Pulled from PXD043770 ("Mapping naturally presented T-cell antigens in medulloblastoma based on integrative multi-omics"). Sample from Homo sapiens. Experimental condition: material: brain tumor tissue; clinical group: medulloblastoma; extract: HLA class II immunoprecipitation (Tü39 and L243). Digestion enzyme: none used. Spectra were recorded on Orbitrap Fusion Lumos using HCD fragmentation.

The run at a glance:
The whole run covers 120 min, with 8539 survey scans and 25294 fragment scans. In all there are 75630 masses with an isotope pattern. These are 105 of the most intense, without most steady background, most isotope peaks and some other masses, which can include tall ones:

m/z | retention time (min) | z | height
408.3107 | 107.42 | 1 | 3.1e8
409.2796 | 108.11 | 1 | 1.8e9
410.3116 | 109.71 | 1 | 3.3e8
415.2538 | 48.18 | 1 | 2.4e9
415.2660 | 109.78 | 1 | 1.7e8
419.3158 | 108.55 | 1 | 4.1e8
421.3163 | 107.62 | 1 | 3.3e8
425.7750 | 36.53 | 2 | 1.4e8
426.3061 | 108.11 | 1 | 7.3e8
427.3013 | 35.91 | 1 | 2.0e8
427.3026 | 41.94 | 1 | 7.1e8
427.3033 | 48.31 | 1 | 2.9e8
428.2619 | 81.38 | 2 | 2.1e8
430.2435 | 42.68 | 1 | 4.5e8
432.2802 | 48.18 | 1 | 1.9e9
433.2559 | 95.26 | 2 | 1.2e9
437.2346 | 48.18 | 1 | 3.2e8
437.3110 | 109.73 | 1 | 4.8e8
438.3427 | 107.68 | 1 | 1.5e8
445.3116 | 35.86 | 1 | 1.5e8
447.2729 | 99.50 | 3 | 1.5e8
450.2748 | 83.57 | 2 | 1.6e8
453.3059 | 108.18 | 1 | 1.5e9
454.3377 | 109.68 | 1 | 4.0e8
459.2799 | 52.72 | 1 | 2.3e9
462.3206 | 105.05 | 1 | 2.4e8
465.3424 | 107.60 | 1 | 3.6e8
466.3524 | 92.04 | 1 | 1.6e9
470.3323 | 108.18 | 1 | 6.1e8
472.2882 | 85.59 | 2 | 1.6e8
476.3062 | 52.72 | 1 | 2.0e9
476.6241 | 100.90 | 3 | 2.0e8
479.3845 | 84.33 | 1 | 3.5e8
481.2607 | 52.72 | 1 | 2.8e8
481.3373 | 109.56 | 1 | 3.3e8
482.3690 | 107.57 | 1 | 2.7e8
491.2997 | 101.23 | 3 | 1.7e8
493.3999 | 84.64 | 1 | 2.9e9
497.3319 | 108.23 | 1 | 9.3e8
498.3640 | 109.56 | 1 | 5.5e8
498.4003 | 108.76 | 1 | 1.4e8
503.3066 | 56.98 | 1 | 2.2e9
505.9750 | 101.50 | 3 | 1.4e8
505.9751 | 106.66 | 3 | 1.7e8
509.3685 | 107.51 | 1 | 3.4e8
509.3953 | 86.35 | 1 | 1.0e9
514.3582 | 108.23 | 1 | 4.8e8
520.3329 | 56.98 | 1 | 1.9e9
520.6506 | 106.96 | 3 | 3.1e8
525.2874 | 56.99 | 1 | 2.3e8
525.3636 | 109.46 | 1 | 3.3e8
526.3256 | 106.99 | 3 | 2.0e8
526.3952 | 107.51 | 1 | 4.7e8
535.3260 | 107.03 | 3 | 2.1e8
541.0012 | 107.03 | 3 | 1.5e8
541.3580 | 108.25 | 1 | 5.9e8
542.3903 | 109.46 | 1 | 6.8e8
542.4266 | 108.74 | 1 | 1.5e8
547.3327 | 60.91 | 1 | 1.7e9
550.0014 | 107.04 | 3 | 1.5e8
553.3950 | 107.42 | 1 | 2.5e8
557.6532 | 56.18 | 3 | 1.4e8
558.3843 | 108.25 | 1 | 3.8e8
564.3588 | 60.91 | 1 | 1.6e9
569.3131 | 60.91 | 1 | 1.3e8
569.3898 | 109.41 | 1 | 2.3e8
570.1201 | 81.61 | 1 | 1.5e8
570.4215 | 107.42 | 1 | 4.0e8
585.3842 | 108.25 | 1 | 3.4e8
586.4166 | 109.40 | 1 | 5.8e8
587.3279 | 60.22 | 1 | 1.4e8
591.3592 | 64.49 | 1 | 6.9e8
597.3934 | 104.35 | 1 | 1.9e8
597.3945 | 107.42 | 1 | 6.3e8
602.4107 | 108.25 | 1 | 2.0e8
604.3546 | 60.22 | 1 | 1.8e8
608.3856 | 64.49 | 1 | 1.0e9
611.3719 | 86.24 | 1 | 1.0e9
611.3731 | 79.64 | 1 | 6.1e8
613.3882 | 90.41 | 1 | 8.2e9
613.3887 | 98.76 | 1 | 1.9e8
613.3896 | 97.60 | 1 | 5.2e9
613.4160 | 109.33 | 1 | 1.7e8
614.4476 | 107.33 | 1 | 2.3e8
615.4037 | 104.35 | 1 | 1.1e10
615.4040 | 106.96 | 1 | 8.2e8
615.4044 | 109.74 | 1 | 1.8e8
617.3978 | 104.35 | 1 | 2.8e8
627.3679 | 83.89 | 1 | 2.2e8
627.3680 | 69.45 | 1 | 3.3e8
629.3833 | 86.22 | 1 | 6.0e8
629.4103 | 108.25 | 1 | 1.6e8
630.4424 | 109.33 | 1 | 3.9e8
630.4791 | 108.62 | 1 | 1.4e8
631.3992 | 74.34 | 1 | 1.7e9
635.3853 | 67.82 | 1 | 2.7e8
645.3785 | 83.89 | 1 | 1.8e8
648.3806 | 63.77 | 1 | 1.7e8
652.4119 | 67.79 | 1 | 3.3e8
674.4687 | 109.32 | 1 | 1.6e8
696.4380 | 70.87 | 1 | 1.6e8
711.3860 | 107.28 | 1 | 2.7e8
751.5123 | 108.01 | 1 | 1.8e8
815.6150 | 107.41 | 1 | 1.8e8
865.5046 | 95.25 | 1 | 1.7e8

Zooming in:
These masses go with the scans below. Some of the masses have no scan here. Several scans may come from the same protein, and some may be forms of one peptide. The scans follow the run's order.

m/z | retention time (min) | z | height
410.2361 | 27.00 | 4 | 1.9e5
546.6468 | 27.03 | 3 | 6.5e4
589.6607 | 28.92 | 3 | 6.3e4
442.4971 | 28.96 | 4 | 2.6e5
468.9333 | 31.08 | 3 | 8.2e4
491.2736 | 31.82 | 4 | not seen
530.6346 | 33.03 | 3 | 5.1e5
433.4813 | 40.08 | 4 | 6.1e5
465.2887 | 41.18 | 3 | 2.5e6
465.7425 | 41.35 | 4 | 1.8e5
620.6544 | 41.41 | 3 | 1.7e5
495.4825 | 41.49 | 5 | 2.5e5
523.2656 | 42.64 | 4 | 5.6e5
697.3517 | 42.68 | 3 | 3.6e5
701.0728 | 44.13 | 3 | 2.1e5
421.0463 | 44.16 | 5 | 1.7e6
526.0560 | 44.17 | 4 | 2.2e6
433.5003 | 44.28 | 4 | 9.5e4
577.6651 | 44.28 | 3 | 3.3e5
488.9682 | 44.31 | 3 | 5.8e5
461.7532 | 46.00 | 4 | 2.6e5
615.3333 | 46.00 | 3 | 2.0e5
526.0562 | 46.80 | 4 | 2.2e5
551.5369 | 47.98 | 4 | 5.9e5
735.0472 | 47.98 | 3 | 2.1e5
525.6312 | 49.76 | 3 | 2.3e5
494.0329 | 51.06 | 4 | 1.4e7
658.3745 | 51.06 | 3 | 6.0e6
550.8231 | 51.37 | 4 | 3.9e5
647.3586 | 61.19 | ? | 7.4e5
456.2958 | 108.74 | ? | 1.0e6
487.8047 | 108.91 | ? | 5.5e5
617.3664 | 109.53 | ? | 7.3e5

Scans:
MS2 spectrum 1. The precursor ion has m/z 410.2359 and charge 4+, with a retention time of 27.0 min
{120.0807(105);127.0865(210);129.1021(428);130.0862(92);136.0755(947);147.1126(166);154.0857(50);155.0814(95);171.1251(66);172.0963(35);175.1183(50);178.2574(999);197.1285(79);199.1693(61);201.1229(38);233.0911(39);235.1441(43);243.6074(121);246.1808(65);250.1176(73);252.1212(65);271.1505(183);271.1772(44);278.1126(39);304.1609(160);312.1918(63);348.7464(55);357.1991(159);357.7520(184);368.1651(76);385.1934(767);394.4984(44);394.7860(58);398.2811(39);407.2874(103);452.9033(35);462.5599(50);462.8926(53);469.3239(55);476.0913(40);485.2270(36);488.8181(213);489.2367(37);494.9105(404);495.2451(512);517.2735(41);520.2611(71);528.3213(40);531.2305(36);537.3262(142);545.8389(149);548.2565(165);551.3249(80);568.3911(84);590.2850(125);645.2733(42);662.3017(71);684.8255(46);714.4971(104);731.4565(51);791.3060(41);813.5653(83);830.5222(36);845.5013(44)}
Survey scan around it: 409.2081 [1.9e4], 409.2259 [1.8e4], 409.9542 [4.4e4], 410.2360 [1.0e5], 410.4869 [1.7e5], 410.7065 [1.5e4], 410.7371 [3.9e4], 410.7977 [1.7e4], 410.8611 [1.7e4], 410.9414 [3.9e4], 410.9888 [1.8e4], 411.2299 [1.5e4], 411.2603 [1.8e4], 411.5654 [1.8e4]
Fragment assignments: 147.1126 is y1 +K; 246.1808 is y2 +V; 714.4971 is y6; 357.7520 is y6²⁺; 813.5653 is y7 +V; 407.2874 is y7²⁺; 488.8181 is y8²⁺ +Y; 545.8389 is y9²⁺ +N; 271.1505 is b2 +RN; 385.1934 is b3 +N; 548.2565 is b4 +Y; 662.3017 is b5 +N; 129.1021 is y1-H2O; 130.0862 is y1-NH3; 537.3262 is y9-NH3²⁺; 368.1651 is b3-NH3; 531.2305 is b4-NH3; 645.2733 is b5-NH3; 357.1991 is a3; 520.2611 is a4; 250.1176 is int(NY-CO); 278.1126 is int(NY); 469.3239 is int(IRAK); 136.0755 is Imm-Y
Peptide matches:
1. RNNYNYVIRAKVK - 99%
Protein: Secreted frizzled-related protein 3 (FRZB, Q92765)

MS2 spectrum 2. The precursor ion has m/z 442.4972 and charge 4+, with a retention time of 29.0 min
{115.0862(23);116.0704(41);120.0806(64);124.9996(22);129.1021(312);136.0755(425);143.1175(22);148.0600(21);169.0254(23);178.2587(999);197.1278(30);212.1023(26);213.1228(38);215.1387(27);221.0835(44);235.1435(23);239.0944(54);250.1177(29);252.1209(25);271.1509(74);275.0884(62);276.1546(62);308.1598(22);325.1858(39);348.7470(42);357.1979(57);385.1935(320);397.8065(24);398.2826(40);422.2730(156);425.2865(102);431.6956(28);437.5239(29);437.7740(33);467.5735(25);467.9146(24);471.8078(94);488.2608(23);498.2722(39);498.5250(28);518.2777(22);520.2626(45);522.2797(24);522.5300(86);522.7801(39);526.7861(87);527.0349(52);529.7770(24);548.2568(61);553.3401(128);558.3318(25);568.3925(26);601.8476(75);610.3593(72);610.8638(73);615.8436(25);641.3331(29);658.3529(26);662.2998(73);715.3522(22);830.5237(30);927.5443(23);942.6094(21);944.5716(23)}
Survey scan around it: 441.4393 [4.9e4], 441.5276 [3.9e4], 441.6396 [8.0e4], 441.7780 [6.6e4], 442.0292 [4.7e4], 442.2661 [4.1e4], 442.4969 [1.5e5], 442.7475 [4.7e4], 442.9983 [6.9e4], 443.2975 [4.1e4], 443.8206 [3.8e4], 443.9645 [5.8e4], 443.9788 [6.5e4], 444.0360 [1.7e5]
Against scan 1, the neutral mass is about 129.05 Da heavier. The peaks in common include scan 1's b2, b3, b4 and b5. Moved by the same mass, divided by the ion's charge: that scan's y1 to 276.1546 (y2 here), y6²⁺ to 422.2730 (y7²⁺ here), y7 to 942.6094 (y8 here), y7²⁺ to 471.8078 (y8²⁺ here), y8²⁺ to 553.3401 (y9²⁺ here).
Fragment assignments: 148.0600 is y1 +E; 276.1546 is y2 +K; 422.2730 is y7²⁺; 942.6094 is y8 +V; 471.8078 is y8²⁺; 553.3401 is y9²⁺ +Y; 610.3593 is y10²⁺ +N; 271.1509 is b2 +RN; 385.1935 is b3 +N; 548.2568 is b4 +Y; 662.2998 is b5 +N; 601.8476 is y10-NH3²⁺; 357.1979 is a3; 520.2626 is a4; 136.0755 is Imm-Y; 610.8638 is y10²⁺ 13C
Peptide matches:
1. RNNYNYVIRAKVKE - 99%
Protein: Secreted frizzled-related protein 3 (FRZB, Q92765)

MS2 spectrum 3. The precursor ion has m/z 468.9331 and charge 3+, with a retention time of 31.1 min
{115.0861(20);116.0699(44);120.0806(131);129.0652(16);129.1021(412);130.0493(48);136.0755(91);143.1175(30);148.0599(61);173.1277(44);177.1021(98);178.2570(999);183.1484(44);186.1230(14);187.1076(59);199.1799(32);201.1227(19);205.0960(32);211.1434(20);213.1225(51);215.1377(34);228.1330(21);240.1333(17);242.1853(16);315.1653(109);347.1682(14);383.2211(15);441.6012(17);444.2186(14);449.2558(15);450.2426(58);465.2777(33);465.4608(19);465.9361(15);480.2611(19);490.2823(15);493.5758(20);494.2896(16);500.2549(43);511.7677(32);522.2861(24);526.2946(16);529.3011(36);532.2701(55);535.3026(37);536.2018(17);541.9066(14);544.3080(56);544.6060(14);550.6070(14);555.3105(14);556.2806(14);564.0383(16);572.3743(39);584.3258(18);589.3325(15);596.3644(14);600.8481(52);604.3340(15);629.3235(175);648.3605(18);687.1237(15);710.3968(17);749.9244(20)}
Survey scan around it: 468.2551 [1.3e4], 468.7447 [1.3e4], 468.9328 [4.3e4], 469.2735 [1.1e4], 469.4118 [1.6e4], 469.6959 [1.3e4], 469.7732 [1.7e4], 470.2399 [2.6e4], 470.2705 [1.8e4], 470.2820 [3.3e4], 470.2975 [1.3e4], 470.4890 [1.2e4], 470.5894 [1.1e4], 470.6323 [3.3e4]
Fragment assignments: 148.0599 is y1 +E; 532.2701 is y4 +LDR; 629.3235 is y5 +P; 315.1653 is y5²⁺; 480.2611 is y8²⁺ +TTK; 544.3080 is y9²⁺ +K; 600.8481 is y10²⁺ +I; 205.0960 is b2 +GF; 130.0493 is y1-H2O; 535.3026 is y9-H2O²⁺; 177.1021 is a2; 120.0806 is Imm-F
Peptide matches:
1. GFIKTTKPLDRE - 99%
Protein: Cadherin-11 (CDH11, P55287)

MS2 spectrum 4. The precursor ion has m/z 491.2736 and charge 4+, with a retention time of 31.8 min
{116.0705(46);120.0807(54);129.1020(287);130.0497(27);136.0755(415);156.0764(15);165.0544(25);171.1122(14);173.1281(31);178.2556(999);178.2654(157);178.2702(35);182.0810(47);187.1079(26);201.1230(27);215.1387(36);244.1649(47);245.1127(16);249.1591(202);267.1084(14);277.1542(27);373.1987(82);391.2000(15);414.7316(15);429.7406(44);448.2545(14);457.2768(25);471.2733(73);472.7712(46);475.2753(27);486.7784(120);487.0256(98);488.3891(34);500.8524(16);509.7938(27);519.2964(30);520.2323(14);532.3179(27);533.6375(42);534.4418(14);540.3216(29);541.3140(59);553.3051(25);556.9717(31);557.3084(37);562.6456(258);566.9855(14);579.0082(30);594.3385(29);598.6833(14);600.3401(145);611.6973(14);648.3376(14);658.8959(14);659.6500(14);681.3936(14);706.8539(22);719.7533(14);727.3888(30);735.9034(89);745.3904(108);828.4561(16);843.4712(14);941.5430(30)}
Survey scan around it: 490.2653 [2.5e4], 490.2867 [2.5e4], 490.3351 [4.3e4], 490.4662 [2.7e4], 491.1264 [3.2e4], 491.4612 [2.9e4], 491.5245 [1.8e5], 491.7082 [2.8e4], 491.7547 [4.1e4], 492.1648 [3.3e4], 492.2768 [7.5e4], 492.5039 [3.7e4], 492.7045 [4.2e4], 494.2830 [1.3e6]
Fragment assignments: 244.1649 is y2 +PK; 391.2000 is y3 +M[Oxidation]; 519.2964 is y4 +K; 648.3376 is y5 +E; 745.3904 is y6 +P; 373.1987 is y6²⁺; 429.7406 is y7²⁺ +L; 735.9034 is y12²⁺; 533.6375 is y13³⁺ +K; 843.4712 is y14²⁺ +S; 562.6456 is y14³⁺; 600.3401 is y15³⁺ +L; 277.1542 is b2 +YL; 129.1020 is y1-H2O; 681.3936 is y6-CH4SO; 249.1591 is a2; 475.2753 is prec-CH4SO⁴⁺; 173.1281 is int(LS-CO); 201.1230 is int(LS); 136.0755 is Imm-Y
Peptide matches:
1. YLSKNQLKELPEKM[Oxidation]PK - 99%
Protein: Decorin (DCN, P07585)

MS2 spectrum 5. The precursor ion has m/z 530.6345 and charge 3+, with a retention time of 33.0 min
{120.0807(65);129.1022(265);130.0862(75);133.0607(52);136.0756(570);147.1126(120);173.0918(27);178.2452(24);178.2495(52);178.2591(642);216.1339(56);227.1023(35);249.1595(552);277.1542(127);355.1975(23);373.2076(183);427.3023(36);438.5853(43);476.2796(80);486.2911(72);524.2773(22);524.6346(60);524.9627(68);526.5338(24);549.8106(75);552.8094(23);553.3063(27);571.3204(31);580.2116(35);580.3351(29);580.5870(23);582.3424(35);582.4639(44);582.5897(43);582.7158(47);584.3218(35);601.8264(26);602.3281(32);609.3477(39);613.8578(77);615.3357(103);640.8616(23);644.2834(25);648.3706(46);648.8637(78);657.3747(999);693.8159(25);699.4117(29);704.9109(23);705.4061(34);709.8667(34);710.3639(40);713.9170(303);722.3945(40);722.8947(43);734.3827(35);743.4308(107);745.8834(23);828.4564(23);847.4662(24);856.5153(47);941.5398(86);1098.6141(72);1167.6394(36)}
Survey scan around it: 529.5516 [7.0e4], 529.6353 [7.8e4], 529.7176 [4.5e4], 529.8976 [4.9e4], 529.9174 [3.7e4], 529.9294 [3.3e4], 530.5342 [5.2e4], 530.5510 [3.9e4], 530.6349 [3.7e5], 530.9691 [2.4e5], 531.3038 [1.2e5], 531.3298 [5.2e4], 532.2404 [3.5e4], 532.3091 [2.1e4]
Relative to scan 4, this peptide measures about 372.18 Da lighter. Shared peaks include scan 4's b2. Shifted by that mass, divided by the ion's charge: that scan's y4 to 147.1126 (y1 here), y6 to 373.2076 (y3 here), y12²⁺ to 549.8106 (y9²⁺ here), y14²⁺ to 657.3747 (y11²⁺ here), y14³⁺ to 438.5853 (y11³⁺ here).
Fragment assignments: 147.1126 is y1 +K; 373.2076 is y3 +PE; 486.2911 is y4 +L; 615.3357 is y5 +E; 743.4308 is y6 +K; 856.5153 is y7 +L; 1098.6141 is y9 +NQ; 549.8106 is y9²⁺; 613.8578 is y10²⁺ +K; 657.3747 is y11²⁺ +S; 438.5853 is y11³⁺; 713.9170 is y12²⁺ +L; 476.2796 is y12³⁺; 277.1542 is b2 +YL; 734.3827 is b6; 847.4662 is b7 +L; 552.8094 is b9²⁺ +KE; 609.3477 is b10²⁺ +L; 722.3945 is b12²⁺ +PE; 129.1022 is y1-H2O; 130.0862 is y1-NH3; 355.1975 is y3-H2O; 648.3706 is y11-H2O²⁺; 704.9109 is y12-H2O²⁺; 705.4061 is y12-NH3²⁺; 648.8637 is b11-H2O²⁺; 249.1595 is a2; 524.6346 is prec-H2O³⁺; 524.9627 is prec-NH3³⁺; 216.1339 is int(SK); 227.1023 is int(PE); 136.0756 is Imm-Y; 553.3063 is b9²⁺ 13C; 722.8947 is b12²⁺ 13C
Peptide matches:
1. YLSKNQLKELPEK - 99%
Protein: Decorin (DCN, P07585)

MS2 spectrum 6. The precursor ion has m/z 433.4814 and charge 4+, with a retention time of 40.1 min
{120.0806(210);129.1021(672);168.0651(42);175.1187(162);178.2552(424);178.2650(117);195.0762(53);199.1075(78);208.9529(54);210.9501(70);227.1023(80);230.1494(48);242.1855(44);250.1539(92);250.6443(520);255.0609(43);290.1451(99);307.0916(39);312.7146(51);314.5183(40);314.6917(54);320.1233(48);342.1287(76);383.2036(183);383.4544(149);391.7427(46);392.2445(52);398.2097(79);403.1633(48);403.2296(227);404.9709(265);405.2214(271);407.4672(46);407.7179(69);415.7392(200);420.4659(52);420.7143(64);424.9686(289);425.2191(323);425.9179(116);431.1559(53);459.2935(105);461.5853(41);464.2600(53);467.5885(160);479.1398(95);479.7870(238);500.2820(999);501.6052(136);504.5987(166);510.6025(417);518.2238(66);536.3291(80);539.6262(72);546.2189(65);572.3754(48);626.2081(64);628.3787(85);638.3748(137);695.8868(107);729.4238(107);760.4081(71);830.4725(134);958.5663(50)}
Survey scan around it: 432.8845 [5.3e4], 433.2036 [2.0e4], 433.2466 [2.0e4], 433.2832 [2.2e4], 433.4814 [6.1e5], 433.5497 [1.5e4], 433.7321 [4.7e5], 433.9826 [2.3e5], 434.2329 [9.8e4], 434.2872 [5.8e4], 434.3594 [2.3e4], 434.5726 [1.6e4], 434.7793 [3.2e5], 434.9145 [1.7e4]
Fragment assignments: 175.1187 is y1 +R; 290.1451 is y2 +D; 403.2296 is y3 +L; 500.2820 is y4 +P; 250.6443 is y4²⁺; 628.3787 is y5 +K; 314.6917 is y5²⁺; 729.4238 is y6 +T; 830.4725 is y7 +T; 415.7392 is y7²⁺; 958.5663 is y8 +K; 479.7870 is y8²⁺; 536.3291 is y9²⁺ +I; 638.3748 is y11²⁺ +GF; 425.9179 is y11³⁺; 695.8868 is y12²⁺ +D; 464.2600 is y12³⁺; 760.4081 is y13²⁺ +E; 539.6262 is y14³⁺ +P; 404.9709 is y14⁴⁺; 195.0762 is b2-NH3; 199.1075 is int(PE-CO); 227.1023 is int(PE); 230.1494 is int(KT); 242.1855 is int(IK); 320.1233 is int(DGF); 342.1287 is int(PED); 459.2935 is int(KTTK); 546.2189 is int(PEDGF); 120.0806 is Imm-F; 405.2214 is y14⁴⁺ 13C
Peptide matches:
1. NPEDGFIKTTKPLDR - 99%
Protein: Cadherin-11 (CDH11, P55287)

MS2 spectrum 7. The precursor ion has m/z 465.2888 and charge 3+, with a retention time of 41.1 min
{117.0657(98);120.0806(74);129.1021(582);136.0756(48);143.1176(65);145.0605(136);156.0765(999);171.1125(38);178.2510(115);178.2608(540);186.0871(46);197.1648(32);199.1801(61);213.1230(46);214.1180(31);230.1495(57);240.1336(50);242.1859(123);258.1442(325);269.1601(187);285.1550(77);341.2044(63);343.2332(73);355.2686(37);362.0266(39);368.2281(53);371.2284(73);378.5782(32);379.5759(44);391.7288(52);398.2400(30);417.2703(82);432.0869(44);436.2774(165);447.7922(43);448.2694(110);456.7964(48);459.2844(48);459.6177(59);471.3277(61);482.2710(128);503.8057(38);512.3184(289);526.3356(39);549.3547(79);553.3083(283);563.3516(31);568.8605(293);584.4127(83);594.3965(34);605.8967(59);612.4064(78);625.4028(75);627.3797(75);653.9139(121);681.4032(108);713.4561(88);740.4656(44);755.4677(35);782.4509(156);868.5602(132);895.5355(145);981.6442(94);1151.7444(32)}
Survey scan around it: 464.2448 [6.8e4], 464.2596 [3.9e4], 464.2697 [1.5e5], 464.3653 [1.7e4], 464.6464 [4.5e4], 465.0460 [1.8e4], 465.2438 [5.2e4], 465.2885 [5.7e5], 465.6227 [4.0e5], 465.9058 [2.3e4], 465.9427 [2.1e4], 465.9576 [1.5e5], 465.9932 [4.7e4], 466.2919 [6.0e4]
Fragment assignments: 156.0765 is y1 +H; 269.1601 is y2 +I; 368.2281 is y3 +V; 482.2710 is y4 +N; 553.3083 is y5 +A; 681.4032 is y6 +K; 341.2044 is y6²⁺; 782.4509 is y7 +T; 391.7288 is y7²⁺; 895.5355 is y8 +L; 448.2694 is y8²⁺; 512.3184 is y9²⁺ +K; 568.8605 is y10²⁺ +L; 379.5759 is y10³⁺; 625.4028 is y11²⁺ +L; 417.2703 is y11³⁺; 653.9139 is y12²⁺ +G; 436.2774 is y12³⁺; 145.0605 is b2 +SG; 258.1442 is b3 +L; 371.2284 is b4 +L; 612.4064 is b6 +KL; 713.4561 is b7 +T; 456.7964 is b9²⁺ +KA; 563.3516 is b11²⁺ +NV; 503.8057 is y9-NH3²⁺; 240.1336 is b3-H2O; 594.3965 is b6-H2O; 447.7922 is b9-H2O²⁺; 117.0657 is a2; 230.1495 is a3; 343.2332 is a4; 584.4127 is a6; 459.2844 is prec-H2O³⁺; 459.6177 is prec-NH3³⁺; 143.1176 is int(GL-CO); 171.1125 is int(GL); 186.0871 is int(AN); 214.1180 is int(NV); 242.1859 is int(LK); 285.1550 is int(ANV); 355.2686 is int(LLK); 398.2400 is int(ANVI); 471.3277 is int(KLTK)
Peptide matches:
1. SGLLKLTKANVIH - 99%
Protein: Prenylcysteine oxidase 1-like (PCYOX1L, Q8NBM8)

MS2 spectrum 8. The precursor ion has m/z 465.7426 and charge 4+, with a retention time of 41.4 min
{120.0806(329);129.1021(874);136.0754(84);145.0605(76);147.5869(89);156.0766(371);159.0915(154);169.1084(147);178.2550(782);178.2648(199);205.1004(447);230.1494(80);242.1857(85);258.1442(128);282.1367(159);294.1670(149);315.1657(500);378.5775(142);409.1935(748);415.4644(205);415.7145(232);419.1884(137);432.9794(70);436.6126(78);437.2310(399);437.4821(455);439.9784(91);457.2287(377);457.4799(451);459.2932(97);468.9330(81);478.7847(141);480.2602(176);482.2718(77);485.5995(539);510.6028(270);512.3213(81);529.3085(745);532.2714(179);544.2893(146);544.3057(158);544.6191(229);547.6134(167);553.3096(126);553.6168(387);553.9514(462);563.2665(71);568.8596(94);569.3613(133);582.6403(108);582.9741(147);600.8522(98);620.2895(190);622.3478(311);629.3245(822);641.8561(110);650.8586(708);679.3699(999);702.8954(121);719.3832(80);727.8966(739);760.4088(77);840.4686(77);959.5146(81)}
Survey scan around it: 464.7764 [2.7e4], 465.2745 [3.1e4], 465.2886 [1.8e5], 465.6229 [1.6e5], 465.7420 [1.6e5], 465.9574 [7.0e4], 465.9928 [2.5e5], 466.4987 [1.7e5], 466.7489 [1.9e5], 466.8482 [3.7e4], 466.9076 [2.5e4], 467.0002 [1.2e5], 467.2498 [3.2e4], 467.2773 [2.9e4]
Relative to scan 6, the neutral mass is about 129.04 Da heavier. Moved by the same mass, divided by the ion's charge: scan 6's y2 to 419.1884 (y3 here), y3 to 532.2714 (y4 here), y4 to 629.3245 (y5 here), y4²⁺ to 315.1657 (y5²⁺ here), y7 to 959.5146 (y8 here).
Fragment assignments: 419.1884 is y3 +DRE; 532.2714 is y4 +L; 629.3245 is y5 +P; 315.1657 is y5²⁺; 959.5146 is y8 +TTK; 480.2602 is y8²⁺; 544.3057 is y9²⁺ +K; 600.8522 is y10²⁺ +I; 702.8954 is y12²⁺ +GF; 468.9330 is y12³⁺; 760.4088 is y13²⁺ +D; 582.6403 is y15³⁺ +PE; 437.2310 is y15⁴⁺; 120.0806 is Imm-F; 437.4821 is y15⁴⁺ 13C; 582.9741 is y15³⁺ 13C
Peptide matches:
1. NPEDGFIKTTKPLDRE - 99%
Protein: Cadherin-11 (CDH11, P55287)

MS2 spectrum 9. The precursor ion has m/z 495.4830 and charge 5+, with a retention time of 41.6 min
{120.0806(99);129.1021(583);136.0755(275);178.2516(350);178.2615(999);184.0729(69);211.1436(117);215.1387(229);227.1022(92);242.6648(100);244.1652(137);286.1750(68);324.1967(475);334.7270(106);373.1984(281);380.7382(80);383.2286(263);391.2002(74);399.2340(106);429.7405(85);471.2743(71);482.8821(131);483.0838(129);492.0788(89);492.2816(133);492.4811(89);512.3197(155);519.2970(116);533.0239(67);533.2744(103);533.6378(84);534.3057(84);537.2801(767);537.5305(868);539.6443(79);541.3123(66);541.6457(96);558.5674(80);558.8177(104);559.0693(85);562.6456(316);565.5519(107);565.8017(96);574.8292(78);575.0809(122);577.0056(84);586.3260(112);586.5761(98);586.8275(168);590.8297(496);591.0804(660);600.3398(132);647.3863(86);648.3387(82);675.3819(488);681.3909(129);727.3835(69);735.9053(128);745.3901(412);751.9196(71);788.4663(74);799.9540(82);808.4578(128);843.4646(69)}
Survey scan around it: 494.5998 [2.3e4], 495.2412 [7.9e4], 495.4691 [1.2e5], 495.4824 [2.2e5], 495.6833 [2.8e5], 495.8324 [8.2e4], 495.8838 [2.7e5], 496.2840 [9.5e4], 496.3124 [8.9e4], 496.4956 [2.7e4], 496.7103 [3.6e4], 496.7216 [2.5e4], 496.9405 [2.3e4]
Relative to scan 4, the neutral mass is about 511.31 Da heavier. Shared peaks include that scan's y6, y6²⁺, y7²⁺, y12²⁺, y13³⁺, y14²⁺, y14³⁺ and y15³⁺. Moved by the same mass: scan 4's b2 to 788.4663 (b6 here).
Fragment assignments: 244.1652 is y2 +PK; 391.2002 is y3 +M[Oxidation]; 519.2970 is y4 +K; 648.3387 is y5 +E; 745.3901 is y6 +P; 373.1984 is y6²⁺; 429.7405 is y7²⁺ +L; 735.9053 is y12²⁺; 799.9540 is y13²⁺ +K; 533.6378 is y13³⁺; 843.4646 is y14²⁺ +S; 562.6456 is y14³⁺; 600.3398 is y15³⁺ +L; 399.2340 is b3 +LER; 512.3197 is b4 +L; 675.3819 is b5 +Y; 788.4663 is b6 +L; 808.4578 is b13²⁺; 577.0056 is b14³⁺ +L; 129.1021 is y1-H2O; 681.3909 is y6-CH4SO; 727.3835 is y6-H2O; 215.1387 is a2; 647.3863 is a5; 492.0788 is prec-NH3⁵⁺; 492.2816 is int(YLSK); 136.0755 is Imm-Y
Peptide matches:
1. LERLYLSKNQLKELPEKM[Oxidation]PK - 99%
Protein: Decorin (DCN, P07585)

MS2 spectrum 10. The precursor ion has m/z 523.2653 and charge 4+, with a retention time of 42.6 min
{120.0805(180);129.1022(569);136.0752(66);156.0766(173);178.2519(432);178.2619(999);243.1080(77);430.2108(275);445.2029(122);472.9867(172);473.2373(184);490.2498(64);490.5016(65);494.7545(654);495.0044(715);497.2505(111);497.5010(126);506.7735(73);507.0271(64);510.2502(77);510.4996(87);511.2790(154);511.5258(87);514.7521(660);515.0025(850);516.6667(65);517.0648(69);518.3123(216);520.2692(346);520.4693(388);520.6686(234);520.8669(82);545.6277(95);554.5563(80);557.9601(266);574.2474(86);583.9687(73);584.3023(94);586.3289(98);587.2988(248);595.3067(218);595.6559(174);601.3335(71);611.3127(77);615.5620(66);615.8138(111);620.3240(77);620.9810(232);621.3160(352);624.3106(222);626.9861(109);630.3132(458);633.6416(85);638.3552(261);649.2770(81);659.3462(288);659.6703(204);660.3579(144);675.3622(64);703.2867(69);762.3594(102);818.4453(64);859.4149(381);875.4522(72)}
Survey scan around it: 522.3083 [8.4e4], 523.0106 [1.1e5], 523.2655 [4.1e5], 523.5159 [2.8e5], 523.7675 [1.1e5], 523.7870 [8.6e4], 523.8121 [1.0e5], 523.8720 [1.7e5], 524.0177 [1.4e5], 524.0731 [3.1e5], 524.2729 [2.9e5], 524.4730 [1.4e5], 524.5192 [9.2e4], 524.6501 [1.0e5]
Relative to scan 8, this peptide measures about 230.09 Da heavier. Shifted by that mass, divided by the ion's charge: that scan's y3 to 649.2770 (y5 here), y4 to 762.3594 (y6 here), y5 to 859.4149 (y7 here), y5²⁺ to 430.2108 (y7²⁺ here), y8²⁺ to 595.3067 (y10²⁺ here).
Fragment assignments: 649.2770 is y5; 762.3594 is y6 +L; 859.4149 is y7 +P; 430.2108 is y7²⁺; 595.3067 is y10²⁺ +TTK; 659.3462 is y11²⁺ +K; 545.6277 is y14³⁺ +GFI; 875.4522 is y15²⁺ +D; 583.9687 is y15³⁺; 626.9861 is y16³⁺ +E; 494.7545 is y17⁴⁺ +P; 120.0805 is Imm-F; 495.0044 is y17⁴⁺ 13C; 584.3023 is y15³⁺ 13C
Peptide matches:
1. NPEDGFIKTTKPLDREET - 90%
Protein: Cadherin-11 (CDH11, P55287)

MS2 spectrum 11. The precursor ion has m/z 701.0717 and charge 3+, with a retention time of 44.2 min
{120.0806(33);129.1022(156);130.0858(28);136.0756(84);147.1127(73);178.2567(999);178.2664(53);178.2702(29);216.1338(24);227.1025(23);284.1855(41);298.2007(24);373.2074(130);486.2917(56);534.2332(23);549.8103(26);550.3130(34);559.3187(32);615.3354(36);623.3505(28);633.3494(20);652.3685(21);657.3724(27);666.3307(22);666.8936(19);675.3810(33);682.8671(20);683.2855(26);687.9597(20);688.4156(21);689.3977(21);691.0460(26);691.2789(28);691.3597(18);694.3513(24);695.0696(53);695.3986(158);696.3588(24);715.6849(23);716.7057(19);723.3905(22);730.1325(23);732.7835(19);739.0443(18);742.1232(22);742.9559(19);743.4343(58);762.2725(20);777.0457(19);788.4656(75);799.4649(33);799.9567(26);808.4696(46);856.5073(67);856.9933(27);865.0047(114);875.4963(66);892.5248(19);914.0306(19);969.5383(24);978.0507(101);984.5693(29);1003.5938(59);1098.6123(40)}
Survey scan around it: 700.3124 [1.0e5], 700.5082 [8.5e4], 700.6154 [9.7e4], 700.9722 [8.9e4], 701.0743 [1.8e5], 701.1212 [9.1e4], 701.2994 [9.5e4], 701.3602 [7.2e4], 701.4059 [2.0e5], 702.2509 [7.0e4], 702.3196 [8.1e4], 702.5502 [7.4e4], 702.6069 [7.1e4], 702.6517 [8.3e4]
Against scan 5, the neutral mass is about 511.31 Da heavier. Shared peaks include scan 5's y3, y4, y5, y6, y7, y9, y9²⁺ and y11²⁺. Shifted by that mass, divided by the ion's charge: that scan's b2 to 788.4656 (b6 here), b9²⁺ to 808.4696 (b13²⁺ here), b10²⁺ to 865.0047 (b14²⁺ here), b12²⁺ to 978.0507 (b16²⁺ here).
Fragment assignments: 147.1127 is y1 +K; 373.2074 is y3 +PE; 486.2917 is y4 +L; 615.3354 is y5 +E; 743.4343 is y6 +K; 856.5073 is y7 +L; 984.5693 is y8 +Q; 1098.6123 is y9 +N; 549.8103 is y9²⁺; 657.3724 is y11²⁺ +SK; 675.3810 is b5; 788.4656 is b6 +L; 875.4963 is b7 +S; 1003.5938 is b8 +K; 559.3187 is b9²⁺ +N; 623.3505 is b10²⁺ +Q; 808.4696 is b13²⁺ +LKE; 865.0047 is b14²⁺ +L; 978.0507 is b16²⁺ +PE; 129.1022 is y1-H2O; 130.0858 is y1-NH3; 550.3130 is b9-H2O²⁺; 969.5383 is b16-NH3²⁺; 695.0696 is prec-H2O³⁺; 695.3986 is prec-NH3³⁺; 216.1338 is int(SK); 227.1025 is int(PE); 136.0756 is Imm-Y
Peptide matches:
1. LERLYLSKNQLKELPEK - 99%
Protein: Decorin (DCN, P07585)

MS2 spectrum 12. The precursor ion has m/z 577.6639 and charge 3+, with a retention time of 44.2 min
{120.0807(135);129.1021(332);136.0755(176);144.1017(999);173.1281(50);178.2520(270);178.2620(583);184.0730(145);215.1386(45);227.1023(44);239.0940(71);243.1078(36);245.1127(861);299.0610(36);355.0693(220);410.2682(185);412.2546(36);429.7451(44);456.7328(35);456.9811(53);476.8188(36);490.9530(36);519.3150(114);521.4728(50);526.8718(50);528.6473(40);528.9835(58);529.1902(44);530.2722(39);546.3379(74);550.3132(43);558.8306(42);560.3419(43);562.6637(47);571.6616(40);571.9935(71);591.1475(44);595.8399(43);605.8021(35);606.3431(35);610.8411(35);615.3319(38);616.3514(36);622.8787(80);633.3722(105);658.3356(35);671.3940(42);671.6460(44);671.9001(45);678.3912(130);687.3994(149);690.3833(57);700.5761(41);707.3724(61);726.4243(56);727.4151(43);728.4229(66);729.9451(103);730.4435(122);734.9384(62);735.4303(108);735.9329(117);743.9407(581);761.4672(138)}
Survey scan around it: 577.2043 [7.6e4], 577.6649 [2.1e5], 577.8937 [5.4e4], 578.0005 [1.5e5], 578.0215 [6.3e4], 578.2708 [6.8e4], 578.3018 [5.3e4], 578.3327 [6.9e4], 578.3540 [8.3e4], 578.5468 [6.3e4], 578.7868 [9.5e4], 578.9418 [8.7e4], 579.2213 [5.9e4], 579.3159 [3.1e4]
Fragment assignments: 245.1127 is y2 +PE; 615.3319 is y5 +KEL; 728.4229 is y6 +L; 546.3379 is b4; 633.3722 is b5 +S; 761.4672 is b6 +K; 558.8306 is b9²⁺ +NQL; 622.8787 is b10²⁺ +K; 687.3994 is b11²⁺ +E; 743.9407 is b12²⁺ +L; 227.1023 is y2-H2O; 616.3514 is b5-NH3; 429.7451 is b7-NH3²⁺; 550.3132 is b9-NH3²⁺; 678.3912 is b11-H2O²⁺; 734.9384 is b12-H2O²⁺; 735.4303 is b12-NH3²⁺; 571.6616 is prec-H2O³⁺; 571.9935 is prec-NH3³⁺; 136.0755 is Imm-Y; 735.9329 is b12-NH3²⁺ 13C
Peptide matches:
1. RLYLSKNQLKELPE - 99%
Protein: Decorin (DCN, P07585)

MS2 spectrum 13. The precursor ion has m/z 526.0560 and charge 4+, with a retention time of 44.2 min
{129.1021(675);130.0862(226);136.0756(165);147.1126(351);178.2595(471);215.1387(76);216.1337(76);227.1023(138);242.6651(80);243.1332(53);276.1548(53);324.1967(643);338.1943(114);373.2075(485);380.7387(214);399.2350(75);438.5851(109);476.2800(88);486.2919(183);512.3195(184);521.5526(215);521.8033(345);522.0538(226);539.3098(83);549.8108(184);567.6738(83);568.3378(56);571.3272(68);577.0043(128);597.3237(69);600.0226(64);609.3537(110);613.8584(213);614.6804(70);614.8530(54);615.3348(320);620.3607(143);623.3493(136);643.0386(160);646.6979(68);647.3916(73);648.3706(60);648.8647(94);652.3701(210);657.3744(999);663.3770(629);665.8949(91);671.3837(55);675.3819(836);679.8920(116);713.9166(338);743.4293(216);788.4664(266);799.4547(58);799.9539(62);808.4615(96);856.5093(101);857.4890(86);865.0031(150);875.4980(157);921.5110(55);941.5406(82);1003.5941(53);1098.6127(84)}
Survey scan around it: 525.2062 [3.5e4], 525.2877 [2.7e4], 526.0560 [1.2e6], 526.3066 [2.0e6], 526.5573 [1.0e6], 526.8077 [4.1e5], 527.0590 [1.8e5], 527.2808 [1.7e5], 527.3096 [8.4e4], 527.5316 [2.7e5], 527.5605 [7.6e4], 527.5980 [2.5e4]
Same neutral mass as scan 11, in a different charge state and at about the same time. The peaks in common include that scan's y3, y4, y5, y6, y7, y9, y9²⁺ and y11²⁺.
Fragment assignments: 147.1126 is y1 +K; 276.1548 is y2 +E; 373.2075 is y3 +P; 486.2919 is y4 +L; 615.3348 is y5 +E; 743.4293 is y6 +K; 856.5093 is y7 +L; 1098.6127 is y9 +NQ; 549.8108 is y9²⁺; 613.8584 is y10²⁺ +K; 657.3744 is y11²⁺ +S; 438.5851 is y11³⁺; 713.9166 is y12²⁺ +L; 476.2800 is y12³⁺; 620.3607 is y15³⁺ +RLY; 663.3770 is y16³⁺ +E; 243.1332 is b2 +LE; 399.2350 is b3 +R; 512.3195 is b4 +L; 675.3819 is b5 +Y; 338.1943 is b5²⁺; 788.4664 is b6 +L; 875.4980 is b7 +S; 1003.5941 is b8 +K; 623.3493 is b10²⁺ +NQ; 679.8920 is b11²⁺ +L; 808.4615 is b13²⁺ +KE; 539.3098 is b13³⁺; 865.0031 is b14²⁺ +L; 577.0043 is b14³⁺; 609.3537 is b15³⁺ +P; 652.3701 is b16³⁺ +E; 129.1021 is y1-H2O; 130.0862 is y1-NH3; 597.3237 is y5-H2O; 648.3706 is y11-H2O²⁺; 648.8647 is y11-NH3²⁺; 857.4890 is b7-H2O; 671.3837 is b11-NH3²⁺; 799.4547 is b13-H2O²⁺; 799.9539 is b13-NH3²⁺; 215.1387 is a2; 647.3916 is a5; 521.5526 is prec-H2O⁴⁺; 521.8033 is prec-NH3⁴⁺; 216.1337 is int(SK); 227.1023 is int(PE); 136.0756 is Imm-Y; 522.0538 is prec-NH3⁴⁺ 13C
Peptide matches:
1. LERLYLSKNQLKELPEK - 99%
Protein: Decorin (DCN, P07585)

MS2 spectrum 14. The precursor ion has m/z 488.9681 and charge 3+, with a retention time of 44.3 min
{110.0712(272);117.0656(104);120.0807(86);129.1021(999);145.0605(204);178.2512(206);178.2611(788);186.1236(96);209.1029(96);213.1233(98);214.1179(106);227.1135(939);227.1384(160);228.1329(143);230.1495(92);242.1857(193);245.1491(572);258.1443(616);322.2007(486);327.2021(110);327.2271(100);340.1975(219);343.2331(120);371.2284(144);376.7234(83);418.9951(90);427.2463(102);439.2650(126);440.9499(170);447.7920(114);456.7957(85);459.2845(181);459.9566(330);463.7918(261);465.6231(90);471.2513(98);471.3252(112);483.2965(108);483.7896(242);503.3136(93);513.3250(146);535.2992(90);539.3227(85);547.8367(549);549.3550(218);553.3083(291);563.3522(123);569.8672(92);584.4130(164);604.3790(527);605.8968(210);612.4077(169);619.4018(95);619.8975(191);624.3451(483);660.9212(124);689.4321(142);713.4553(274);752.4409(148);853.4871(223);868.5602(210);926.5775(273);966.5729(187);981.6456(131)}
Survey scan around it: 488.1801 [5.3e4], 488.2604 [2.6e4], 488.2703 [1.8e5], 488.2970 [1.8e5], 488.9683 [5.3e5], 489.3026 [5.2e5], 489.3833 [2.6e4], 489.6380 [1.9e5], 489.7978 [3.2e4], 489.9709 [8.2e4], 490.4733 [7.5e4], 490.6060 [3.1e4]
Against scan 7, the neutral mass is about 71.04 Da heavier. Recurring here: that scan's b2, b3, b4, b6, b7, b9²⁺ and b11²⁺. Moved by the same mass: scan 7's y1 to 227.1135 (y2 here), y2 to 340.1975 (y3 here), y3 to 439.2650 (y4 here), y4 to 553.3083 (y5 here), y5 to 624.3451 (y6 here).
Fragment assignments: 227.1135 is y2 +HA; 340.1975 is y3 +I; 439.2650 is y4 +V; 553.3083 is y5 +N; 624.3451 is y6 +A; 752.4409 is y7 +K; 376.7234 is y7²⁺; 853.4871 is y8 +T; 427.2463 is y8²⁺; 966.5729 is y9 +L; 483.7896 is y9²⁺; 547.8367 is y10²⁺ +K; 604.3790 is y11²⁺ +L; 660.9212 is y12²⁺ +L; 440.9499 is y12³⁺; 689.4321 is y13²⁺ +G; 459.9566 is y13³⁺; 145.0605 is b2 +SG; 258.1443 is b3 +L; 371.2284 is b4 +L; 612.4077 is b6 +KL; 713.4553 is b7 +T; 456.7957 is b9²⁺ +KA; 563.3522 is b11²⁺ +NV; 619.8975 is b12²⁺ +I; 209.1029 is y2-H2O; 539.3227 is y10-NH3²⁺; 447.7920 is b9-H2O²⁺; 117.0656 is a2; 230.1495 is a3; 343.2331 is a4; 584.4130 is a6; 483.2965 is prec-NH3³⁺; 186.1236 is int(NV-CO); 214.1179 is int(NV); 242.1857 is int(LK); 327.2021 is int(NVI); 471.3252 is int(KLTK); 110.0712 is Imm-H
Peptide matches:
1. SGLLKLTKANVIHA - 99%
Protein: Prenylcysteine oxidase 1-like (PCYOX1L, Q8NBM8)

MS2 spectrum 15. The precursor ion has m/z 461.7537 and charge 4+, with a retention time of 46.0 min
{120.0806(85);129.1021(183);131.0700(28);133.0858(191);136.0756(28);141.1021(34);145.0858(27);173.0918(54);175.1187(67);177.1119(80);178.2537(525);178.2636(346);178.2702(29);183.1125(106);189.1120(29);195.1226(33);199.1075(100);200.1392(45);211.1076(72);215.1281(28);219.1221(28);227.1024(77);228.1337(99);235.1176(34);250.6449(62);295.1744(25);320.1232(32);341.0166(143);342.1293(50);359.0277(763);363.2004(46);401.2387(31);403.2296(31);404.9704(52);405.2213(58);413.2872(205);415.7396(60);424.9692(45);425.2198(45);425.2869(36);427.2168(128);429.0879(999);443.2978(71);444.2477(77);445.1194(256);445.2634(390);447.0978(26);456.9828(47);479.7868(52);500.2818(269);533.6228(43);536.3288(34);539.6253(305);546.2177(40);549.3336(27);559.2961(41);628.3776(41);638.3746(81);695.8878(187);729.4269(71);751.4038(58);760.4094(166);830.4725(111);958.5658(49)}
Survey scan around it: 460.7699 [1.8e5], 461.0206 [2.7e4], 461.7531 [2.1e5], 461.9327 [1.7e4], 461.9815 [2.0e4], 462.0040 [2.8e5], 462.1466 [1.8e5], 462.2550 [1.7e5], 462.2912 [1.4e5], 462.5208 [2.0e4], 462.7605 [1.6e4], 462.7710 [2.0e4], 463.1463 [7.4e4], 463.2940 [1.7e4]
Relative to scan 6, the neutral mass is about 113.09 Da heavier. Shared peaks include that scan's y8, y8²⁺, y9²⁺, y11²⁺, y12²⁺, y13²⁺, y14³⁺ and y14⁴⁺.
Fragment assignments: 175.1187 is y1 +R; 403.2296 is y3 +LD; 500.2818 is y4 +P; 250.6449 is y4²⁺; 628.3776 is y5 +K; 729.4269 is y6 +T; 830.4725 is y7 +T; 415.7396 is y7²⁺; 958.5658 is y8 +K; 479.7868 is y8²⁺; 536.3288 is y9²⁺ +I; 638.3746 is y11²⁺ +GF; 695.8878 is y12²⁺ +D; 760.4094 is y13²⁺ +E; 539.6253 is y14³⁺ +P; 404.9704 is y14⁴⁺; 228.1337 is b2 +IN; 751.4038 is y13-H2O²⁺; 211.1076 is b2-NH3; 200.1392 is a2; 320.1232 is int(DGF); 342.1293 is int(PED); 546.2177 is int(PEDGF); 120.0806 is Imm-F; 405.2213 is y14⁴⁺ 13C
Peptide matches:
1. INPEDGFIKTTKPLDR - 99%
Protein: Cadherin-11 (CDH11, P55287)

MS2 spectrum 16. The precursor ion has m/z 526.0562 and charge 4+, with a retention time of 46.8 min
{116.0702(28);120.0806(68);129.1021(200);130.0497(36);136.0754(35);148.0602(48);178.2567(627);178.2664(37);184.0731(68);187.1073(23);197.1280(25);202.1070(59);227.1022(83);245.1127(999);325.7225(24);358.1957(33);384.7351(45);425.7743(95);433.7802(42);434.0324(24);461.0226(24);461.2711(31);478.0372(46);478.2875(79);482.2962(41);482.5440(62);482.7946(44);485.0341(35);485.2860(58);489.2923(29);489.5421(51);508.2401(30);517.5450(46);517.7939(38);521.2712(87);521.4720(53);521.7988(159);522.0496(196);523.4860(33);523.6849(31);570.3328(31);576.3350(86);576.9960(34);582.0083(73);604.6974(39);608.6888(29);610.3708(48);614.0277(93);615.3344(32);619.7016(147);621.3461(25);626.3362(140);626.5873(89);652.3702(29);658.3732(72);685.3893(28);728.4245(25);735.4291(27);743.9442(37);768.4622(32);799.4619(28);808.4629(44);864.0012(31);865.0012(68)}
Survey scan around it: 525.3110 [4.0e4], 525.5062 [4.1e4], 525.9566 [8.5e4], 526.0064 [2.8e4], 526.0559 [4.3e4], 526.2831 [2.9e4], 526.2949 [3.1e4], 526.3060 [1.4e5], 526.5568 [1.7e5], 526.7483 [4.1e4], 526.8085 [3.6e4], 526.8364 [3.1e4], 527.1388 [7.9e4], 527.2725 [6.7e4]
Against scan 12, this peptide measures about 370.23 Da heavier. Shared peaks include scan 12's y2, y5 and y6. Moved by the same mass, divided by the ion's charge: scan 12's b9²⁺ to 743.9442 (b12²⁺ here).
Fragment assignments: 148.0602 is y1 +E; 245.1127 is y2 +P; 358.1957 is y3 +L; 615.3344 is y5 +KE; 728.4245 is y6 +L; 658.3732 is y16³⁺; 743.9442 is b12²⁺; 582.0083 is b14³⁺ +KE; 619.7016 is b15³⁺ +L; 130.0497 is y1-H2O; 227.1022 is y2-H2O; 735.4291 is b12-NH3²⁺; 864.0012 is b14-NH3²⁺; 521.7988 is prec-NH3⁴⁺; 136.0754 is Imm-Y; 522.0496 is prec-NH3⁴⁺ 13C
Peptide matches:
1. KLERLYLSKNQLKELPE - 90%
Protein: Decorin (DCN, P07585)

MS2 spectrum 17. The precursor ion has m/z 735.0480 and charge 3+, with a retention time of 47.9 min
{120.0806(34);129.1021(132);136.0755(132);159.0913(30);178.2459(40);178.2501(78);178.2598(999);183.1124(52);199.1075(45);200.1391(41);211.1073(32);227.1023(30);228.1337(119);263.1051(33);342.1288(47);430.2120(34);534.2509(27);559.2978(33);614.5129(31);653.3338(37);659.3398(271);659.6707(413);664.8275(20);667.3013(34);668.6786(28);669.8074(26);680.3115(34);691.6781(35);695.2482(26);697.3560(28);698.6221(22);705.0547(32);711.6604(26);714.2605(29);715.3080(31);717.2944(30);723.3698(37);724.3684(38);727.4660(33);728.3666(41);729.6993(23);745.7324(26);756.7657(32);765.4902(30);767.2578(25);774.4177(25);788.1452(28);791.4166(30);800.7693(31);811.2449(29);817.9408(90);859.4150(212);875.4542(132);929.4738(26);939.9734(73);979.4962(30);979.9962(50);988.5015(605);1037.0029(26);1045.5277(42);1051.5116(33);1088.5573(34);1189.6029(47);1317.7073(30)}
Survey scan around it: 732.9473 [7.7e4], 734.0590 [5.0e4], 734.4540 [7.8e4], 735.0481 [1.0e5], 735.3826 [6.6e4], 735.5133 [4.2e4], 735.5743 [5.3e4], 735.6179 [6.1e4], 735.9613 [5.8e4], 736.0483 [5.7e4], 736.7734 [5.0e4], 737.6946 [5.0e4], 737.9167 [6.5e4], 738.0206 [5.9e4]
Relative to scan 10, the neutral mass is about 113.09 Da heavier. Shared peaks include scan 10's y7, y7²⁺ and y15²⁺.
Fragment assignments: 534.2509 is y4; 859.4150 is y7 +PLD; 430.2120 is y7²⁺; 1088.5573 is y9 +TK; 1189.6029 is y10 +T; 1317.7073 is y11 +K; 817.9408 is y14²⁺ +GFI; 875.4542 is y15²⁺ +D; 939.9734 is y16²⁺ +E; 988.5015 is y17²⁺ +P; 659.3398 is y17³⁺; 1045.5277 is y18²⁺ +N; 697.3560 is y18³⁺; 228.1337 is b2 +IN; 979.4962 is y17-H2O²⁺; 979.9962 is y17-NH3²⁺; 1037.0029 is y18-NH3²⁺; 211.1073 is b2-NH3; 200.1391 is a2; 342.1288 is int(PED); 120.0806 is Imm-F; 659.6707 is y17³⁺ 13C
Peptide matches:
1. INPEDGFIKTTKPLDREET - 99%
Protein: Cadherin-11 (CDH11, P55287)

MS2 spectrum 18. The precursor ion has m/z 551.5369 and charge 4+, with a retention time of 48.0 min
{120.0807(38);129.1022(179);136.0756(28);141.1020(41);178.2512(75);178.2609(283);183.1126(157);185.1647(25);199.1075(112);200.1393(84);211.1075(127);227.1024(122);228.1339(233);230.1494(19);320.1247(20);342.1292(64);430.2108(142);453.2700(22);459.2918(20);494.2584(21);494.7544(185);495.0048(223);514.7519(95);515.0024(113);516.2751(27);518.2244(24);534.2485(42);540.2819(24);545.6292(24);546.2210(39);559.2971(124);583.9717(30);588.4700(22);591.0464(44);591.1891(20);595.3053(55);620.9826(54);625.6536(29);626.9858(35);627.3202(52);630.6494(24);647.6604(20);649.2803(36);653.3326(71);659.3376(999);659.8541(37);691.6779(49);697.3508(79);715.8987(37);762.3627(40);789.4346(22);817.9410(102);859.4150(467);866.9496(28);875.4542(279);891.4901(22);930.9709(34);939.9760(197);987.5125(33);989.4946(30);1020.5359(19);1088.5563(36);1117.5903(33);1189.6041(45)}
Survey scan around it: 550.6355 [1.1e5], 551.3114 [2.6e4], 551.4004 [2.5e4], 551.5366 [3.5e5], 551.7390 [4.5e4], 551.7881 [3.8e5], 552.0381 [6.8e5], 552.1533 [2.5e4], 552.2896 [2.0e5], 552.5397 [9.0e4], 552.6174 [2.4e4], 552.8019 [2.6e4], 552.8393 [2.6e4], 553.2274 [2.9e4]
The same neutral mass as scan 17, at another charge and at about the same time. The peaks in common include scan 17's y7²⁺, y9, y10, y14²⁺, y15²⁺, y16²⁺, y17³⁺ and y18³⁺.
Fragment assignments: 534.2485 is y4; 649.2803 is y5 +D; 762.3627 is y6 +L; 859.4150 is y7 +P; 430.2108 is y7²⁺; 987.5125 is y8 +K; 494.2584 is y8²⁺; 1088.5563 is y9 +T; 1189.6041 is y10 +T; 595.3053 is y10²⁺; 715.8987 is y12²⁺ +IK; 789.4346 is y13²⁺ +F; 817.9410 is y14²⁺ +G; 545.6292 is y14³⁺; 875.4542 is y15²⁺ +D; 583.9717 is y15³⁺; 939.9760 is y16²⁺ +E; 626.9858 is y16³⁺; 659.3376 is y17³⁺ +P; 494.7544 is y17⁴⁺; 697.3508 is y18³⁺ +N; 228.1339 is b2 +IN; 930.9709 is y16-H2O²⁺; 211.1075 is b2-NH3; 200.1393 is a2; 199.1075 is int(PE-CO); 227.1024 is int(PE); 230.1494 is int(KT); 320.1247 is int(DGF); 342.1292 is int(PED); 459.2918 is int(KTTK); 546.2210 is int(PEDGF); 120.0807 is Imm-F; 495.0048 is y17⁴⁺ 13C; 627.3202 is y16³⁺ 13C
Peptide matches:
1. INPEDGFIKTTKPLDREET - 99%
Protein: Cadherin-11 (CDH11, P55287)

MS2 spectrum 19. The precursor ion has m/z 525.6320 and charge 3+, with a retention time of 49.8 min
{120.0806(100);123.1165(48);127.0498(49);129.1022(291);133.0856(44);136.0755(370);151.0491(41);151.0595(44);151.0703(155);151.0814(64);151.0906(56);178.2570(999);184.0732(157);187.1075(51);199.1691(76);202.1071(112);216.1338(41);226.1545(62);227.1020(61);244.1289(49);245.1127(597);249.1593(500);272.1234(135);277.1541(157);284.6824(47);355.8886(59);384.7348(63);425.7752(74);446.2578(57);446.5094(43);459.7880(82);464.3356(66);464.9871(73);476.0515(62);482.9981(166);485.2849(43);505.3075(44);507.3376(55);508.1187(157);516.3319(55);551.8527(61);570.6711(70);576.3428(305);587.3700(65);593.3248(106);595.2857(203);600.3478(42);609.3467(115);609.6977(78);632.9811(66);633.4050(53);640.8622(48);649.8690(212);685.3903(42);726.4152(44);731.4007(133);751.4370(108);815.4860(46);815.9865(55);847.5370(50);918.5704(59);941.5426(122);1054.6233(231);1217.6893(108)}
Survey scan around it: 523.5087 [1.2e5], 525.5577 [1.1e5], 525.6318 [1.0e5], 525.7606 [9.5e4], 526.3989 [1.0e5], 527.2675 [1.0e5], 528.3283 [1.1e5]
Fragment assignments: 245.1127 is y2 +PE; 593.3248 is y10²⁺; 649.8690 is y11²⁺ +L; 731.4007 is y12²⁺ +Y; 277.1541 is b2 +LY; 1217.6893 is b10; 609.3467 is b10²⁺; 227.1020 is y2-H2O; 640.8622 is y11-H2O²⁺; 600.3478 is b10-H2O²⁺; 249.1593 is a2; 136.0755 is Imm-Y
Peptide matches:
1. LYLSKNQLKELPE - 90%
Protein: Decorin (DCN, P07585)

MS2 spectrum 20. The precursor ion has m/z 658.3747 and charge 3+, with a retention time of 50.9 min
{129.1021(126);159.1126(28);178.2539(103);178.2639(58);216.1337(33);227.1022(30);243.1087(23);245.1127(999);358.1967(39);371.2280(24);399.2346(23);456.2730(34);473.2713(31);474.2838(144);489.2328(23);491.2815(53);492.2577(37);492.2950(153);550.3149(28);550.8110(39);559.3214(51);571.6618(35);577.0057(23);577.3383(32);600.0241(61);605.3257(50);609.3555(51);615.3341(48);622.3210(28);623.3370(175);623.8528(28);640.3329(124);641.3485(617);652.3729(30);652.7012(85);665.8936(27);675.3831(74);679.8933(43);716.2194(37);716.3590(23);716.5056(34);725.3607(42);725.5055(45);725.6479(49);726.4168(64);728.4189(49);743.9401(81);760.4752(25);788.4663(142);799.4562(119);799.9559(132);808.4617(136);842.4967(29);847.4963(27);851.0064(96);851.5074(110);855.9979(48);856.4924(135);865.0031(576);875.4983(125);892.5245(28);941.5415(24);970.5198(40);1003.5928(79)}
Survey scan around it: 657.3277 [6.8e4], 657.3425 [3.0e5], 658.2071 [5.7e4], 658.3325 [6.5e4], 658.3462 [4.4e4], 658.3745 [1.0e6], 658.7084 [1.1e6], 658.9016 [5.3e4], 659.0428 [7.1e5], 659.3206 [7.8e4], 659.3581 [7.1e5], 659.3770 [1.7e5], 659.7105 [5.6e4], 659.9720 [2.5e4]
Against scan 11, this peptide measures about 128.09 Da lighter. Shared peaks include scan 11's b5, b6, b7, b8, b9²⁺, b13²⁺ and b14²⁺. Shifted by that mass: scan 11's y3 to 245.1127 (y2 here), y4 to 358.1967 (y3 here), y6 to 615.3341 (y5 here), y7 to 728.4189 (y6 here), y9 to 970.5198 (y8 here).
Fragment assignments: 245.1127 is y2 +PE; 358.1967 is y3 +L; 615.3341 is y5 +KE; 728.4189 is y6 +L; 970.5198 is y8 +NQ; 399.2346 is b3 +LER; 675.3831 is b5 +LY; 788.4663 is b6 +L; 875.4983 is b7 +S; 1003.5928 is b8 +K; 559.3214 is b9²⁺ +N; 679.8933 is b11²⁺ +QL; 743.9401 is b12²⁺ +K; 808.4617 is b13²⁺ +E; 865.0031 is b14²⁺ +L; 227.1022 is y2-H2O; 550.3149 is b9-H2O²⁺; 550.8110 is b9-NH3²⁺; 799.4562 is b13-H2O²⁺; 799.9559 is b13-NH3²⁺; 855.9979 is b14-H2O²⁺; 760.4752 is a6; 652.3729 is prec-H2O³⁺; 652.7012 is prec-NH3³⁺; 216.1337 is int(SK); 243.1087 is int(NQ); 371.2280 is int(LKE)
Peptide matches:
1. LERLYLSKNQLKELPE - 99%
Protein: Decorin (DCN, P07585)

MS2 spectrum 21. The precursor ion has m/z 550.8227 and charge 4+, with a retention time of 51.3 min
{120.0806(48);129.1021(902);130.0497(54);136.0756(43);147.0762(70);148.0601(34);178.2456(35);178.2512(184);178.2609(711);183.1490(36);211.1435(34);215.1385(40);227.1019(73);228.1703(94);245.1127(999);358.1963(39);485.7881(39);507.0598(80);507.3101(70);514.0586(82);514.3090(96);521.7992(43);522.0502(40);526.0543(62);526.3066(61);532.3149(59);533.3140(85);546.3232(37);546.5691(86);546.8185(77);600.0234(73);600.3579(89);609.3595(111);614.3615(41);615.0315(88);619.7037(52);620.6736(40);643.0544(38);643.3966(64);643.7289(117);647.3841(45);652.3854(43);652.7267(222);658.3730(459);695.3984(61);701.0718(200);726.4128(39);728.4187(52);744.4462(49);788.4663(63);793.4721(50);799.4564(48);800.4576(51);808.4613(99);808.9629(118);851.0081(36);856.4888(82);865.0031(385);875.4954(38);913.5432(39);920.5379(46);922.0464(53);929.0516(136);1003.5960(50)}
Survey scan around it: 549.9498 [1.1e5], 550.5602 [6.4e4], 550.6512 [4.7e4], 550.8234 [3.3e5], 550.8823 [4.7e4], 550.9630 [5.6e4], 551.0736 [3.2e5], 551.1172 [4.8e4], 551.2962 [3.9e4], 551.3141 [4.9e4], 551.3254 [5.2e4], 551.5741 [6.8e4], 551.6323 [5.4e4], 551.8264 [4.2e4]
Against scan 16, the neutral mass is about 99.07 Da heavier. Shared peaks include that scan's y1, y2, y3, y6 and y16³⁺. Shifted by that mass, divided by the ion's charge: that scan's b12²⁺ to 793.4721 (b13²⁺ here), b14³⁺ to 615.0315 (b15³⁺ here), b15³⁺ to 652.7267 (b16³⁺ here).
Fragment assignments: 148.0601 is y1 +E; 245.1127 is y2 +P; 358.1963 is y3 +L; 728.4187 is y6 +LKE; 620.6736 is y15³⁺; 658.3730 is y16³⁺ +L; 701.0718 is y17³⁺ +K; 526.0543 is y17⁴⁺; 228.1703 is b2 +VK; 793.4721 is b13²⁺; 922.0464 is b15²⁺ +KE; 615.0315 is b15³⁺; 652.7267 is b16³⁺ +L; 130.0497 is y1-H2O; 227.1019 is y2-H2O; 211.1435 is b2-NH3; 546.3232 is prec-H2O⁴⁺; 546.5691 is prec-NH3⁴⁺; 136.0756 is Imm-Y; 526.3066 is y17⁴⁺ 13C; 546.8185 is prec-NH3⁴⁺ 13C
Peptide matches:
1. VKLERLYLSKNQLKELPE - 99%
Protein: Decorin (DCN, P07585)

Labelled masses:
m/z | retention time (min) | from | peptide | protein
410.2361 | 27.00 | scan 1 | RNNYNYVIRAKVK | FRZB
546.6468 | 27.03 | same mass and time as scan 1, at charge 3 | RNNYNYVIRAKVK | FRZB
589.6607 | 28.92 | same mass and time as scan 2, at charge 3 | RNNYNYVIRAKVKE | FRZB
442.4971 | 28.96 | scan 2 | RNNYNYVIRAKVKE | FRZB
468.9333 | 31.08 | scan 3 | GFIKTTKPLDRE | CDH11
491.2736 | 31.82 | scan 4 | YLSKNQLKELPEKM[Oxidation]PK | DCN
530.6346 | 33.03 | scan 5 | YLSKNQLKELPEK | DCN
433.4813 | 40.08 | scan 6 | NPEDGFIKTTKPLDR | CDH11
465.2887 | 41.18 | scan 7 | SGLLKLTKANVIH | PCYOX1L
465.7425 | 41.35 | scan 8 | NPEDGFIKTTKPLDRE | CDH11
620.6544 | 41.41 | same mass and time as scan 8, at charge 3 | NPEDGFIKTTKPLDRE | CDH11
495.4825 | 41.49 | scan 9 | LERLYLSKNQLKELPEKM[Oxidation]PK | DCN
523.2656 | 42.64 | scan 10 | NPEDGFIKTTKPLDREET | CDH11
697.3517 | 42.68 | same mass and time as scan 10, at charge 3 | NPEDGFIKTTKPLDREET | CDH11
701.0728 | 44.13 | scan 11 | LERLYLSKNQLKELPEK | DCN
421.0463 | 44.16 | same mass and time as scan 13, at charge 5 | LERLYLSKNQLKELPEK | DCN
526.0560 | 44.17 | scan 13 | LERLYLSKNQLKELPEK | DCN
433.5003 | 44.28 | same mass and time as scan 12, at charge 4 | RLYLSKNQLKELPE | DCN
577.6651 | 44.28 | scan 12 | RLYLSKNQLKELPE | DCN
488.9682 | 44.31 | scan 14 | SGLLKLTKANVIHA | PCYOX1L
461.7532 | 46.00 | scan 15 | INPEDGFIKTTKPLDR | CDH11
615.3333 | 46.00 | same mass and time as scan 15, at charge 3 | INPEDGFIKTTKPLDR | CDH11
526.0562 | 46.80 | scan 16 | KLERLYLSKNQLKELPE | DCN
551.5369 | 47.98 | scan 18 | INPEDGFIKTTKPLDREET | CDH11
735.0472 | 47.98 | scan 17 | INPEDGFIKTTKPLDREET | CDH11
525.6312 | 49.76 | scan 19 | LYLSKNQLKELPE | DCN
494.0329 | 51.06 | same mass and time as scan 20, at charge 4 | LERLYLSKNQLKELPE | DCN
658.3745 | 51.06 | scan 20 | LERLYLSKNQLKELPE | DCN
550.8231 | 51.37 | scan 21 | VKLERLYLSKNQLKELPE | DCN
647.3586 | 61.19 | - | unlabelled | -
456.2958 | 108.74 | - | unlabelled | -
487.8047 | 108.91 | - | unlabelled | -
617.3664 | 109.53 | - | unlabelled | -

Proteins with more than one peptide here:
- Scans 1 and 2: 2 peptides of Secreted frizzled-related protein 3 (FRZB, Q92765). These scans cover residues 192-205 of its 325 residues.
- Scans 3, 6, 8, 10, 15, 17 and 18: 6 peptides of Cadherin-11 (CDH11, P55287). These scans cover residues 433-451 of its 796 residues.
- Scans 4, 5, 9, 11, 12, 13, 16, 19, 20 and 21: 9 peptides of Decorin (DCN, P07585). These scans cover residues 129-150 of its 359 residues.
- Scans 7 and 14: 2 peptides of Prenylcysteine oxidase 1-like (PCYOX1L, Q8NBM8). These scans cover residues 251-264 of its 494 residues.